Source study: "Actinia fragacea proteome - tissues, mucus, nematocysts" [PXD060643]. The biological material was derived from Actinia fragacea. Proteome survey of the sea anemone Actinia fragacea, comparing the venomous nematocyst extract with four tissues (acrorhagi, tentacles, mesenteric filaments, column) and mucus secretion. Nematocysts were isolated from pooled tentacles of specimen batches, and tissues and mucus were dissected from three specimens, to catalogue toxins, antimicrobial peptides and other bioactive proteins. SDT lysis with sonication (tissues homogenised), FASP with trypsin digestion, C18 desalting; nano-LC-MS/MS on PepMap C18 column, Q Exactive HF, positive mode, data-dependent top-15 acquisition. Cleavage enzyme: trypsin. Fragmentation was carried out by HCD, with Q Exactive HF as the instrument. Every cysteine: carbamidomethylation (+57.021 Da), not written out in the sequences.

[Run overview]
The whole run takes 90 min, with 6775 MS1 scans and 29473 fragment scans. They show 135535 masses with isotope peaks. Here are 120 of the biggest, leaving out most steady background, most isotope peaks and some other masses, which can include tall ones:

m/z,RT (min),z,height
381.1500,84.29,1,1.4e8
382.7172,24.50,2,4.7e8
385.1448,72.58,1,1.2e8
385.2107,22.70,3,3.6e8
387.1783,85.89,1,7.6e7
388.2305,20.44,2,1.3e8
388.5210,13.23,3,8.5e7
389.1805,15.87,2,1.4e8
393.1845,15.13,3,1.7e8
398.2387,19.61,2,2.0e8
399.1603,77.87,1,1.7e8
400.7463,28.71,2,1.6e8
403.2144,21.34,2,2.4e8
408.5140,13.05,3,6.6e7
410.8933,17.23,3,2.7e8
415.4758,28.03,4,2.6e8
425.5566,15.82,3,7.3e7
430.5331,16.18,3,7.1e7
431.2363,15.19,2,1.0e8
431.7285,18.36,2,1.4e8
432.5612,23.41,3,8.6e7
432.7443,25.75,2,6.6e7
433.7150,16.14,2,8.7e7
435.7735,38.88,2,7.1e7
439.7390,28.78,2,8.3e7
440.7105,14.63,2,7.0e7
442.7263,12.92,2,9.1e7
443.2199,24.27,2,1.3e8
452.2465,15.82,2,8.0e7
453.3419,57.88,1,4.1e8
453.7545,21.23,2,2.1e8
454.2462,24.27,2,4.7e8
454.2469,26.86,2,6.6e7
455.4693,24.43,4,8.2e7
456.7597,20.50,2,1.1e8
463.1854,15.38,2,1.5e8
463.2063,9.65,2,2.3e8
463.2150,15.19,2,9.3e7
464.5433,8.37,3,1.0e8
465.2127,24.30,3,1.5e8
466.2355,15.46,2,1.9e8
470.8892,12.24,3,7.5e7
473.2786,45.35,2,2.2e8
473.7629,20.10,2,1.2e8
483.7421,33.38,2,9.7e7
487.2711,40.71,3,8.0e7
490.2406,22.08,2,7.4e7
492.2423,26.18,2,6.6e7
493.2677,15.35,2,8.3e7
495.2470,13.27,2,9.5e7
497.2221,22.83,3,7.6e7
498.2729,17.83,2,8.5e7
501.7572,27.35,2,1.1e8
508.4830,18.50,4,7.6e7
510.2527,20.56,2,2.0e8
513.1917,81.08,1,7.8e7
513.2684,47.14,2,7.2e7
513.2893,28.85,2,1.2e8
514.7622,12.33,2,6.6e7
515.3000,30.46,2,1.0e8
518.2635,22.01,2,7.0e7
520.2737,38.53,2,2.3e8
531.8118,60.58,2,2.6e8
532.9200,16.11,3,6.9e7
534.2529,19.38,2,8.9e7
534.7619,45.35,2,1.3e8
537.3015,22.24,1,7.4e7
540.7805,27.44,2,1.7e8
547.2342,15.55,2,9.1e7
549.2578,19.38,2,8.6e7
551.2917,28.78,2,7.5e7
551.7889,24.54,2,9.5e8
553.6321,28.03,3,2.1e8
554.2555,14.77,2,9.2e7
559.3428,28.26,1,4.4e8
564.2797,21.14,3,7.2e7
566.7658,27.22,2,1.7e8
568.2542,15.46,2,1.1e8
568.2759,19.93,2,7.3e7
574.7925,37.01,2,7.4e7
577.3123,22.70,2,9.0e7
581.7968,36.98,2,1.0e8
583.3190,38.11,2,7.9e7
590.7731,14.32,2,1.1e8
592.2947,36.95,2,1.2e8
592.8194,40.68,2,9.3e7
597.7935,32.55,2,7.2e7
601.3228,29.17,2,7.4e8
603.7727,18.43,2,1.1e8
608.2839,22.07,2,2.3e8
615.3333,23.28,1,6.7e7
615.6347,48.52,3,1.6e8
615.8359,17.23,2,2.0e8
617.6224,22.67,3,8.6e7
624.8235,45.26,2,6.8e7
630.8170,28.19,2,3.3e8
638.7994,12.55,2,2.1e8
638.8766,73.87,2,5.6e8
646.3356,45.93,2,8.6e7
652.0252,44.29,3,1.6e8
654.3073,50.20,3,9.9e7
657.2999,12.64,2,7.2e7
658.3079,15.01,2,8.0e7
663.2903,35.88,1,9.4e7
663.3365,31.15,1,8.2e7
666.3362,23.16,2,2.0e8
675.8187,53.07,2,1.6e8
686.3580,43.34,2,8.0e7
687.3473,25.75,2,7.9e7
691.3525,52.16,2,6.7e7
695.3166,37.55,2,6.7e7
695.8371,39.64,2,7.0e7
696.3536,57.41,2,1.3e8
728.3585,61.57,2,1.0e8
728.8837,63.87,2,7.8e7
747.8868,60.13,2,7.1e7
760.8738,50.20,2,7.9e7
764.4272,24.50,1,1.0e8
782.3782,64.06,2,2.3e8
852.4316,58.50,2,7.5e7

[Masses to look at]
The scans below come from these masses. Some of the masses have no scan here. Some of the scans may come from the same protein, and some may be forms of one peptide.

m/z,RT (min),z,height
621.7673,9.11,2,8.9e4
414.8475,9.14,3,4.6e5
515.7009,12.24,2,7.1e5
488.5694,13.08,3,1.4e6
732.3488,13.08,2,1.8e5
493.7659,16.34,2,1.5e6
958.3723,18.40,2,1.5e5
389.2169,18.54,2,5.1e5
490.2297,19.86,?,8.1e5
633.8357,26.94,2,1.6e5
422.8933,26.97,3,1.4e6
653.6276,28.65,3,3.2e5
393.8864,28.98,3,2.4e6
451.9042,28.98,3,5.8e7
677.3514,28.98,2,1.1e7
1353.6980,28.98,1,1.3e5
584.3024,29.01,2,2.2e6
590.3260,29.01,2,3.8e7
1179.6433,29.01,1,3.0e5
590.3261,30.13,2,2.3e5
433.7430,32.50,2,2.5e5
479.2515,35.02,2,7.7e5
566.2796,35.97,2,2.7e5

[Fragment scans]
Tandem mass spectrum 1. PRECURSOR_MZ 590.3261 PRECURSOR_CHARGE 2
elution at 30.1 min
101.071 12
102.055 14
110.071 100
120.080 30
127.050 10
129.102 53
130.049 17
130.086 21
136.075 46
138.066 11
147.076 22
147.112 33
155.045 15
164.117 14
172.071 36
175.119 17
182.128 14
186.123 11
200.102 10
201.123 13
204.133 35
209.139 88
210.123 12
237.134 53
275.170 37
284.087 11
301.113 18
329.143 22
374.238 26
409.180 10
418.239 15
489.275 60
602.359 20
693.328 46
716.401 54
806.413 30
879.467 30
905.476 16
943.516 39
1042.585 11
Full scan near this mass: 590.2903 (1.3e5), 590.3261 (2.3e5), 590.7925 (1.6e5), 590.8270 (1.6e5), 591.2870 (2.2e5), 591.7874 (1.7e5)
Interpreted peaks:
- 147.11: y(1) +K
- 204.13: y(2) +G
- 275.17: y(3) +A
- 374.24: y(4) +V
- 943.52: y(10)
- 1042.59: y(11) +V
- 237.13: b(2) +HV
- 409.18: b(4) +GD
- 693.33: b(7) +LGN
- 806.41: b(8) +I
- 905.48: b(9) +V
- 129.10: y(1)-H2O
- 130.09: y(1)-NH3
- 186.12: y(2)-H2O
- 209.14: a(2)
- 172.07: internal-GN
- 110.07: imm(H)
ID: HVGDLGNIVAGK
P(correct): 99%

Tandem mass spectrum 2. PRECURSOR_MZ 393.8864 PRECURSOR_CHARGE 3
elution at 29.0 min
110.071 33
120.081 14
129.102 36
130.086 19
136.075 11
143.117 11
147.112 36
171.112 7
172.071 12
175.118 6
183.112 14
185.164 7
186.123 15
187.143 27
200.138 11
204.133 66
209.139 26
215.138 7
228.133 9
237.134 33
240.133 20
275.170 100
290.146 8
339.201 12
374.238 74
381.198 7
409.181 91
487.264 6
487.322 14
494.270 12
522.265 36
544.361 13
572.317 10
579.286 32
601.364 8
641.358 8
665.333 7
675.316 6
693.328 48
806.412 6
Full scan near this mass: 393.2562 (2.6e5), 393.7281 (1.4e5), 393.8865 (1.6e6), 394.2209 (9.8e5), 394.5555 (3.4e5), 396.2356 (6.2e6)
Same neutral mass as scan 1, at another charge. Shared peaks include scan 1's b(2), b(4), b(7), b(8), y(1), y(2), y(3) and y(4).
Interpreted peaks:
- 147.11: y(1) +K
- 204.13: y(2) +G
- 275.17: y(3) +A
- 374.24: y(4) +V
- 487.32: y(5) +I
- 601.36: y(6) +N
- 237.13: b(2) +HV
- 409.18: b(4) +GD
- 522.27: b(5) +L
- 579.29: b(6) +G
- 290.15: b(6)^2
- 693.33: b(7) +N
- 806.41: b(8) +I
- 129.10: y(1)-H2O
- 130.09: y(1)-NH3
- 186.12: y(2)-H2O
- 641.36: y(7)-NH3
- 675.32: b(7)-H2O
- 209.14: a(2)
- 494.27: a(5)
- 665.33: a(7)
- 143.12: internal-LG-CO
- 171.11: internal-LG
- 172.07: internal-GN
- 200.14: internal-NI-CO
- 228.13: internal-NI
- 110.07: imm(H)
ID: HVGDLGNIVAGK
P(correct): 99%

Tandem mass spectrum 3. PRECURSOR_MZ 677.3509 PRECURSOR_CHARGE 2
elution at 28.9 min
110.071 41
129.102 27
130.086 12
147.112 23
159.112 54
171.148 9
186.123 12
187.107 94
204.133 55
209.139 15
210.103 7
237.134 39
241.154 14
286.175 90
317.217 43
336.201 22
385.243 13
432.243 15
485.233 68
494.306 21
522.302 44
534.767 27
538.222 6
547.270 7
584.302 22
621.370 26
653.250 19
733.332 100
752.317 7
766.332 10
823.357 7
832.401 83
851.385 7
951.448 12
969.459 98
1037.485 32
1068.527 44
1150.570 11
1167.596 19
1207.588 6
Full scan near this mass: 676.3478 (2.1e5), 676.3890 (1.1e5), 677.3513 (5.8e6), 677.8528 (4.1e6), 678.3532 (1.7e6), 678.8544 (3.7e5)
Interpreted peaks:
- 147.11: y(1) +K
- 204.13: y(2) +G
- 317.22: y(3) +L
- 432.24: y(4) +D
- 547.27: y(5) +D
- 733.33: y(7) +GE
- 832.40: y(8) +V
- 969.46: y(9) +H
- 485.23: y(9)^2
- 1068.53: y(10) +V
- 534.77: y(10)^2
- 1167.60: y(11) +V
- 584.30: y(11)^2
- 187.11: b(2) +SV
- 286.18: b(3) +V
- 385.24: b(4) +V
- 522.30: b(5) +H
- 621.37: b(6) +V
- 1037.49: b(10)
- 1150.57: b(11) +L
- 1207.59: b(12) +G
- 129.10: y(1)-H2O
- 130.09: y(1)-NH3
- 186.12: y(2)-H2O
- 951.45: y(9)-H2O
- 159.11: a(2)
- 494.31: a(5)
- 209.14: internal-VH-CO
- 237.13: internal-VH
- 336.20: internal-VVH
- 110.07: imm(H)
ID: SVVVHVGEDDLGK
P(correct): 99%

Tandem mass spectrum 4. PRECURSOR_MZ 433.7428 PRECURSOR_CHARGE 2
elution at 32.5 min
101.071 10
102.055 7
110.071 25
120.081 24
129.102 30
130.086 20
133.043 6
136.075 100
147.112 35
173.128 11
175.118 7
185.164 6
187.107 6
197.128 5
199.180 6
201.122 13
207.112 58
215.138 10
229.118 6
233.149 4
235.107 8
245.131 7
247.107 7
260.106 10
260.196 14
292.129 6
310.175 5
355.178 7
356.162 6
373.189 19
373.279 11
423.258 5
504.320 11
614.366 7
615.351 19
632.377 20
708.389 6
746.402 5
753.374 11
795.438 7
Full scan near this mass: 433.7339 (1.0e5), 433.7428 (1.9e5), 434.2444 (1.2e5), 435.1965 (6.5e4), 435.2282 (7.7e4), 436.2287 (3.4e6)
Interpreted peaks:
- 147.11: y(1) +K
- 260.20: y(2) +I
- 373.28: y(3) +L
- 504.32: y(4) +M
- 632.38: y(5) +Q
- 795.44: y(6) +Y
- 235.11: b(2) +AY
- 129.10: y(1)-H2O
- 130.09: y(1)-NH3
- 615.35: y(5)-NH3
- 207.11: a(2)
- 245.13: internal-ML
- 260.11: internal-QM
- 292.13: internal-YQ
- 373.19: internal-QML
- 101.07: imm(Q)
- 136.08: imm(Y)
ID: AYQMLIK
P(correct): 99%

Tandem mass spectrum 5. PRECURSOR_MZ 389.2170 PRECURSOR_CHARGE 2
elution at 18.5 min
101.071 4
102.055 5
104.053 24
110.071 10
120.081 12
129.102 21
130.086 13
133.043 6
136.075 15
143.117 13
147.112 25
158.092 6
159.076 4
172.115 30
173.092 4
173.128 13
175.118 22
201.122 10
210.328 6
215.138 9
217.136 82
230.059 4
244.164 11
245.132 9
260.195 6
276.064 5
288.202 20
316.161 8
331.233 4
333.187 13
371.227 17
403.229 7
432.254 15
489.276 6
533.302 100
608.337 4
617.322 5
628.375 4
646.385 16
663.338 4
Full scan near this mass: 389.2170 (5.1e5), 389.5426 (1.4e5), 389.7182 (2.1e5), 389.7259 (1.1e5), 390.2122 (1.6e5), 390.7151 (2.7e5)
Interpreted peaks:
- 175.12: y(1) +R
- 333.19: y(3) +AS
- 432.25: y(4) +V
- 533.30: y(5) +T
- 646.39: y(6) +I
- 245.13: b(2) +MI
- 158.09: y(1)-NH3
- 316.16: y(3)-NH3
- 628.38: y(6)-H2O
- 217.14: a(2)
- 159.08: internal-AS
- 173.13: internal-TV-CO
- 201.12: internal-TV
- 215.14: internal-IT
- 104.05: imm(M)
ID: MITVASR
P(correct): 99%

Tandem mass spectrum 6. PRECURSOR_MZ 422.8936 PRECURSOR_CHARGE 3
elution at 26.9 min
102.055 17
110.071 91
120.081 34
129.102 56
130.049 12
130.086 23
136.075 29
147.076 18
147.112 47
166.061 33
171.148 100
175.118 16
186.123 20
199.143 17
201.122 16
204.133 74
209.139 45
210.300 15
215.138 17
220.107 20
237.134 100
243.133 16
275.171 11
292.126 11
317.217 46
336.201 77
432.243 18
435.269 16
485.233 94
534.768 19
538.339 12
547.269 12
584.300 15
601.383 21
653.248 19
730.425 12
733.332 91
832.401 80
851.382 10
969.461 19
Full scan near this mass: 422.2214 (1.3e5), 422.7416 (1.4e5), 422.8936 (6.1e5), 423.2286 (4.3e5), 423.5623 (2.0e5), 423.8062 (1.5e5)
Relative to scan 3, the neutral mass is about 87.03 Da lighter. The peaks in common include that scan's y(4), y(5), y(7), y(8), y(9), y(9)^2, y(10)^2 and y(11)^2. Moved by the same mass: that scan's b(3) to 199.14 (b(2) here), b(5) to 435.27 (b(4) here).
Interpreted peaks:
- 147.11: y(1) +K
- 204.13: y(2) +G
- 317.22: y(3) +L
- 432.24: y(4) +D
- 547.27: y(5) +D
- 733.33: y(7) +GE
- 832.40: y(8) +V
- 969.46: y(9) +H
- 485.23: y(9)^2
- 534.77: y(10)^2 +V
- 584.30: y(11)^2 +V
- 199.14: b(2) +VV
- 435.27: b(4) +VH
- 129.10: y(1)-H2O
- 130.09: y(1)-NH3
- 186.12: y(2)-H2O
- 171.15: a(2)
- 209.14: internal-VH-CO
- 237.13: internal-VH
- 336.20: internal-VVH
- 102.06: imm(E)
- 110.07: imm(H)
ID: VVVHVGEDDLGK
P(correct): 99%

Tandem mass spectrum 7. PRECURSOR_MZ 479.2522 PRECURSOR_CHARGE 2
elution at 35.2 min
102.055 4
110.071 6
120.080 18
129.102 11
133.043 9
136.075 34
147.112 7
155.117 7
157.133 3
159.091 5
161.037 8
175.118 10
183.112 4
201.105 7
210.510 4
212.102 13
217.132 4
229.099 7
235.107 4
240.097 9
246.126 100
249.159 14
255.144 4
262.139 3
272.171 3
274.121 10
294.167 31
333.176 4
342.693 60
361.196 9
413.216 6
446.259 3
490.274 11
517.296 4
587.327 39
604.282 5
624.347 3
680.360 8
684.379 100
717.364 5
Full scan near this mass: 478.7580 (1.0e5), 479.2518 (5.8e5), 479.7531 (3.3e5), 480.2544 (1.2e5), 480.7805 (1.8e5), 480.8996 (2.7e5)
Interpreted peaks:
- 175.12: y(1) +R
- 272.17: y(2) +P
- 490.27: y(4) +FA
- 587.33: y(5) +P
- 294.17: y(5)^2
- 684.38: y(6) +P
- 342.69: y(6)^2
- 274.12: b(2) +CI
- 255.14: y(2)-NH3
- 133.04: a(1)
- 246.13: a(2)
- 413.22: internal-PPFA
- 120.08: imm(F)
ID: CIPPFAPR
P(correct): 95%

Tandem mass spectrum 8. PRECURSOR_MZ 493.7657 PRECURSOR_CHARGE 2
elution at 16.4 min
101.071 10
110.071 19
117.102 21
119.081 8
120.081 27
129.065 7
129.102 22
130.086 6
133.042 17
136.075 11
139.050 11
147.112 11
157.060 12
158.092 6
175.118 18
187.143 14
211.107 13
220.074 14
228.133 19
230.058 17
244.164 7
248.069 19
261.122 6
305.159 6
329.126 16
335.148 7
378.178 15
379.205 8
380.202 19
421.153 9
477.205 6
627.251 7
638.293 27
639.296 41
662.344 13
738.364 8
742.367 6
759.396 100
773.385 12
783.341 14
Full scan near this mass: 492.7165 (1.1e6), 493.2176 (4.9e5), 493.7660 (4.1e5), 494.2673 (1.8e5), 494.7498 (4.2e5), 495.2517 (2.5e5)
Interpreted peaks:
- 175.12: y(1) +R
- 662.34: y(6)
- 759.40: y(7) +P
- 380.20: y(7)^2
- 228.13: b(2) +VQ
- 158.09: y(1)-NH3
- 742.37: y(7)-NH3
- 211.11: b(2)-NH3
- 101.07: imm(Q)
ID: VQPGTESLR
P(correct): 90%

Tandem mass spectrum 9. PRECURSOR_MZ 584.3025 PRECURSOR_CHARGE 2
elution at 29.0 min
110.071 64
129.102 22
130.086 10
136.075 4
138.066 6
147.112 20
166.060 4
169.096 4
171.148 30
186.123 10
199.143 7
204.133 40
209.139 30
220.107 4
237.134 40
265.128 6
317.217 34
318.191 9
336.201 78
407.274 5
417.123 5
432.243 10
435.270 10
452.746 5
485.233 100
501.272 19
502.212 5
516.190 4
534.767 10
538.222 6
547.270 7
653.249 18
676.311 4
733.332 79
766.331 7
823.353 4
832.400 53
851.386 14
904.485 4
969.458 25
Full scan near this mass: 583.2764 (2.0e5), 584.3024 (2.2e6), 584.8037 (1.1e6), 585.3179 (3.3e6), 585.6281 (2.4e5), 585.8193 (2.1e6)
Against scan 6, this peptide measures about 99.07 Da lighter. Recurring here: that scan's y(3), y(4), y(5), y(7), y(8), y(9), y(9)^2 and y(10)^2. Shifted by that mass: scan 6's b(4) to 336.20 (b(3) here).
Interpreted peaks:
- 147.11: y(1) +K
- 204.13: y(2) +G
- 317.22: y(3) +L
- 432.24: y(4) +D
- 547.27: y(5) +D
- 676.31: y(6) +E
- 733.33: y(7) +G
- 832.40: y(8) +V
- 969.46: y(9) +H
- 485.23: y(9)^2
- 534.77: y(10)^2 +V
- 199.14: b(2) +VV
- 336.20: b(3) +H
- 435.27: b(4) +V
- 851.39: b(8)
- 129.10: y(1)-H2O
- 130.09: y(1)-NH3
- 186.12: y(2)-H2O
- 318.19: b(3)-H2O
- 171.15: a(2)
- 407.27: a(4)
- 209.14: internal-VH-CO
- 237.13: internal-VH
- 417.12: internal-GEDD
- 110.07: imm(H)
ID: VVHVGEDDLGK
P(correct): 99%

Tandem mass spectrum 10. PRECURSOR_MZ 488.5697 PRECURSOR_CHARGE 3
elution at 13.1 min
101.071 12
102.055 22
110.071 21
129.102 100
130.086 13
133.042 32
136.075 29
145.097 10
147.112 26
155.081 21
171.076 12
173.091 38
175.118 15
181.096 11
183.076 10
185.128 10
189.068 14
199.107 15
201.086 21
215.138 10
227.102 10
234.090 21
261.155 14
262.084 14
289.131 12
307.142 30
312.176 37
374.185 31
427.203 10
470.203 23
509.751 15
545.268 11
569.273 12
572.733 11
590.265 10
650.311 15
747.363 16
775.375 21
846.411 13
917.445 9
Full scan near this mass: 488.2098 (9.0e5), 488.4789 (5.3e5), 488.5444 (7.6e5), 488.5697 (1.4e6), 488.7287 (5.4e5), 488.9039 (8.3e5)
Interpreted peaks:
- 147.11: y(1) +K
- 261.16: y(2) +N
- 775.38: y(6)
- 846.41: y(7) +A
- 917.45: y(8) +A
- 509.75: y(9)^2 +T
- 545.27: y(10)^2 +A
- 262.08: b(2) +CT
- 129.10: y(1)-H2O
- 130.09: y(1)-NH3
- 133.04: a(1)
- 234.09: a(2)
- 102.06: imm(E)
ID: CTLATAACKPENK
P(correct): 99%

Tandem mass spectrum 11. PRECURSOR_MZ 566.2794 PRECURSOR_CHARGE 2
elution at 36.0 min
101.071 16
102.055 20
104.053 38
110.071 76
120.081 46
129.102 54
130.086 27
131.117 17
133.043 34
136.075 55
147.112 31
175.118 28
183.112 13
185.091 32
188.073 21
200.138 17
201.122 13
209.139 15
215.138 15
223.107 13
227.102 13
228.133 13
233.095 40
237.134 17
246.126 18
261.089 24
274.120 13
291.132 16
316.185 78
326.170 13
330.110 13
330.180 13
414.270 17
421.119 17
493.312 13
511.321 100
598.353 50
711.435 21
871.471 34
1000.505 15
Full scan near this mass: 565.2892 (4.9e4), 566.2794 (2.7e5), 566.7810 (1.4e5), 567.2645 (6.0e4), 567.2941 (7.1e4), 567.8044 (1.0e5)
Interpreted peaks:
- 147.11: y(1) +K
- 414.27: y(4) +PGI
- 511.32: y(5) +P
- 598.35: y(6) +S
- 711.44: y(7) +L
- 871.47: y(8) +C
- 1000.51: y(9) +E
- 261.09: b(2) +ME
- 421.12: b(3) +C
- 129.10: y(1)-H2O
- 130.09: y(1)-NH3
- 233.10: a(2)
- 102.06: imm(E)
- 104.05: imm(M)
- 133.04: imm(C(cam))
ID: MECLSPPGIK
P(correct): 99%

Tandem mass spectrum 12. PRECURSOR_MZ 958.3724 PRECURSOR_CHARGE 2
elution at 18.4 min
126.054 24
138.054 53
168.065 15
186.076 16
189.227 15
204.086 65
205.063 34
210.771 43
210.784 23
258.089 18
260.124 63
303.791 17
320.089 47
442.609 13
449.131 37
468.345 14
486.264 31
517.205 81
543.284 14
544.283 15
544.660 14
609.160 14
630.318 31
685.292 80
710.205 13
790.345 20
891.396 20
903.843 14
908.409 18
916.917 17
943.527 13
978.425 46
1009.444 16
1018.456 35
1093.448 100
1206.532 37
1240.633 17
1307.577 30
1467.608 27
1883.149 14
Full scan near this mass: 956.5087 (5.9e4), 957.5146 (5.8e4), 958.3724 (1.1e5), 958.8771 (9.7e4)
Interpreted peaks:
- 486.26: y(4)
- 543.28: y(5) +G
- 630.32: y(6) +S
- 790.35: y(7) +C
- 891.40: y(8) +T
- 978.43: y(9) +S
- 1093.45: y(10) +D
- 1206.53: y(11) +I
- 1307.58: y(12) +T
- 1467.61: y(13) +C
- 205.06: b(2) +M(+15.99)G
- 320.09: b(3) +D
- 449.13: b(4) +E
- 609.16: b(5) +C
- 710.21: b(6) +T
ID: M(+15.99)GDECTIDSTCSGPNQK
P(correct): 99%

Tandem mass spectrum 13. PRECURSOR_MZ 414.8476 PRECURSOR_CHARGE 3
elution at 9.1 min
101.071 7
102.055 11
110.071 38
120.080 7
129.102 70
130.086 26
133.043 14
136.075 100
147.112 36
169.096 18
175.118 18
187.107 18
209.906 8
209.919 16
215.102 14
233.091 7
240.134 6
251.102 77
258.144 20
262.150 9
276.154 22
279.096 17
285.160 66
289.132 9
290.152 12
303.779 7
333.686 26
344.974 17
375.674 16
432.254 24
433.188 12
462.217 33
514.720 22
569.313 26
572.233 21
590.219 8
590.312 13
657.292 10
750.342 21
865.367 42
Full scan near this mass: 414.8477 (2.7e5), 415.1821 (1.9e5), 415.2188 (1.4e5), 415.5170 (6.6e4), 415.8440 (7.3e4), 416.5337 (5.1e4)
Interpreted peaks:
- 147.11: y(1) +K
- 276.15: y(2) +E
- 462.22: y(4) +GE
- 590.31: y(5) +K
- 750.34: y(6) +C
- 375.67: y(6)^2
- 865.37: y(7) +D
- 433.19: y(7)^2
- 514.72: y(8)^2 +Y
- 572.23: y(9)^2 +D
- 215.10: b(2) +VD
- 129.10: y(1)-H2O
- 130.09: y(1)-NH3
- 258.14: y(2)-H2O
- 187.11: a(2)
- 251.10: internal-DY-CO
- 279.10: internal-DY
- 289.13: internal-CK
- 102.06: imm(E)
- 133.04: imm(C(cam))
- 136.08: imm(Y)
ID: VDYDCKGEEK
P(correct): 99%

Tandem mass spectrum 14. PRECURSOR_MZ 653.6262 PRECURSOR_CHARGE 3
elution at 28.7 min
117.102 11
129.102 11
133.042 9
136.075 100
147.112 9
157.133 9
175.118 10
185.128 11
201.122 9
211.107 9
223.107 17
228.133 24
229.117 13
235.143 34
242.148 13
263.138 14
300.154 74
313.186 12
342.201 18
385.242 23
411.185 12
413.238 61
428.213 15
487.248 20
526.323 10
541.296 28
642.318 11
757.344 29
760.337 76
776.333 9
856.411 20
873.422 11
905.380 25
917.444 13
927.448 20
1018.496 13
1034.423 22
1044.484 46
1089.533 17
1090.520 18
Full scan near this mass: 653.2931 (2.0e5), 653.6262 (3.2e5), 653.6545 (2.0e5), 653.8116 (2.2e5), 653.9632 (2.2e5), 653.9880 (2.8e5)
Interpreted peaks:
- 147.11: y(1) +K
- 487.25: y(4) +PEN
- 917.44: y(8)
- 1018.50: y(9) +T
- 1089.53: y(10) +A
- 129.10: y(1)-H2O
- 776.33: b(14)-H2O^2
- 223.11: a(2)
- 133.04: imm(C(cam))
- 136.08: imm(Y)
ID: YSNMCTLATAACKPENK
P(correct): 90%

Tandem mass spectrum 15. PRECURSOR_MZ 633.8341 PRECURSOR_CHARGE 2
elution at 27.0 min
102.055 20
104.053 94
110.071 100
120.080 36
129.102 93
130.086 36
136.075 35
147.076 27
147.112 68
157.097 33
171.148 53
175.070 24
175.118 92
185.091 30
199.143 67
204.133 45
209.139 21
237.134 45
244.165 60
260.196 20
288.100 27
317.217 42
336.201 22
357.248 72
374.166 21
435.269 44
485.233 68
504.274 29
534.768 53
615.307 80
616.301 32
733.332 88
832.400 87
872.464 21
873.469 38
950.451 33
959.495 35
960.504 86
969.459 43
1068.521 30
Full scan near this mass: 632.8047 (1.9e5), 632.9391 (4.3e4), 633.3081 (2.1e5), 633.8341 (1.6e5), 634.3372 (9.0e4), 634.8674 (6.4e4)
Same neutral mass as scan 6, in a different charge state and at about the same time. Shared peaks include that scan's y(1), y(2), y(3), y(7), y(8), y(9), y(9)^2 and y(10)^2.
Interpreted peaks:
- 147.11: y(1) +K
- 204.13: y(2) +G
- 317.22: y(3) +L
- 733.33: y(7)
- 832.40: y(8) +V
- 969.46: y(9) +H
- 485.23: y(9)^2
- 1068.52: y(10) +V
- 534.77: y(10)^2
- 199.14: b(2) +VV
- 435.27: b(4) +VH
- 950.45: b(9)
- 129.10: y(1)-H2O
- 130.09: y(1)-NH3
- 171.15: a(2)
- 157.10: internal-VG
- 209.14: internal-VH-CO
- 237.13: internal-VH
- 336.20: internal-VVH
- 102.06: imm(E)
- 110.07: imm(H)
ID: VVVHVGEDDLGK
P(correct): 99%

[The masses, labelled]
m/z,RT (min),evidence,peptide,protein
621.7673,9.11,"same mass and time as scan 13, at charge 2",VDYDCKGEEK,Neurogenic locus notch homolog protein 1-like isoform X1 (A0A6P8IW82)
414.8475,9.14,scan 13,VDYDCKGEEK,Neurogenic locus notch homolog protein 1-like isoform X1 (A0A6P8IW82)
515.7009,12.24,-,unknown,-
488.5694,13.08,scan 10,CTLATAACKPENK,Neurogenic locus notch homolog protein 1-like isoform X1 (A0A6P8IW82)
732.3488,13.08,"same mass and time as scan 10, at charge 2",CTLATAACKPENK,Neurogenic locus notch homolog protein 1-like isoform X1 (A0A6P8IW82)
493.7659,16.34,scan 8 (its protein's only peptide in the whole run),VQPGTESLR,Charged multivesicular body protein 1a-like (A0A6P8HGY5) (rests on one peptide)
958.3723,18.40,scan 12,M(+15.99)GDECTIDSTCSGPNQK,Neurogenic locus notch homolog protein 1-like isoform X1 (A0A6P8IW82)
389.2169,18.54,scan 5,MITVASR,Neurogenic locus notch homolog protein 1-like isoform X1 (A0A6P8IW82)
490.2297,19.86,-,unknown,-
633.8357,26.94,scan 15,VVVHVGEDDLGK,Superoxide dismutase [Cu-Zn] (A0A6P8IYQ1)
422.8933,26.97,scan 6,VVVHVGEDDLGK,Superoxide dismutase [Cu-Zn] (A0A6P8IYQ1)
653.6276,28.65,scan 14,YSNMCTLATAACKPENK,Neurogenic locus notch homolog protein 1-like isoform X1 (A0A6P8IW82)
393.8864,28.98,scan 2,HVGDLGNIVAGK,Superoxide dismutase [Cu-Zn] (A0A6P8IYQ1)
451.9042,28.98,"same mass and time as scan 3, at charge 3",SVVVHVGEDDLGK,Superoxide dismutase [Cu-Zn] (A0A6P8IYQ1)
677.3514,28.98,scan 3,SVVVHVGEDDLGK,Superoxide dismutase [Cu-Zn] (A0A6P8IYQ1)
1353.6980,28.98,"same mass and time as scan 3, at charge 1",SVVVHVGEDDLGK,Superoxide dismutase [Cu-Zn] (A0A6P8IYQ1)
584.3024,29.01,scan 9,VVHVGEDDLGK,Superoxide dismutase [Cu-Zn] (A0A6P8IYQ1)
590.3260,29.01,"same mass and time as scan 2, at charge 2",HVGDLGNIVAGK,Superoxide dismutase [Cu-Zn] (A0A6P8IYQ1)
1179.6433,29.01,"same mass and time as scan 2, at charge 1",HVGDLGNIVAGK,Superoxide dismutase [Cu-Zn] (A0A6P8IYQ1)
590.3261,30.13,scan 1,HVGDLGNIVAGK,Superoxide dismutase [Cu-Zn] (A0A6P8IYQ1)
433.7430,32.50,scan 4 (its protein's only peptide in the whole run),AYQMLIK,Uncharacterized protein LOC116300953 (A0A6P8IGD2) (rests on one peptide)
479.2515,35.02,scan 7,CIPPFAPR,Neurogenic locus notch homolog protein 1-like isoform X1 (A0A6P8IW82)
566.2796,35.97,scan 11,MECLSPPGIK,Neurogenic locus notch homolog protein 1-like isoform X1 (A0A6P8IW82)

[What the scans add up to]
- Scans 1, 2, 3, 6, 9 and 15: 4 peptides of Superoxide dismutase [Cu-Zn] (LOC116305326, A0A6P8IYQ1, Actinia tenebrosa). These scans cover residues 79-90 and 115-127 of its 153 residues.
- Scans 5, 7, 10, 11, 12, 13 and 14: 7 peptides of Neurogenic locus notch homolog protein 1-like isoform X1 (LOC116305499, A0A6P8IW82, Actinia tenebrosa). These scans cover residues 702-711, 735-744, 1031-1047, 1272-1278, 2110-2126 and 2250-2257 of its 2347 residues.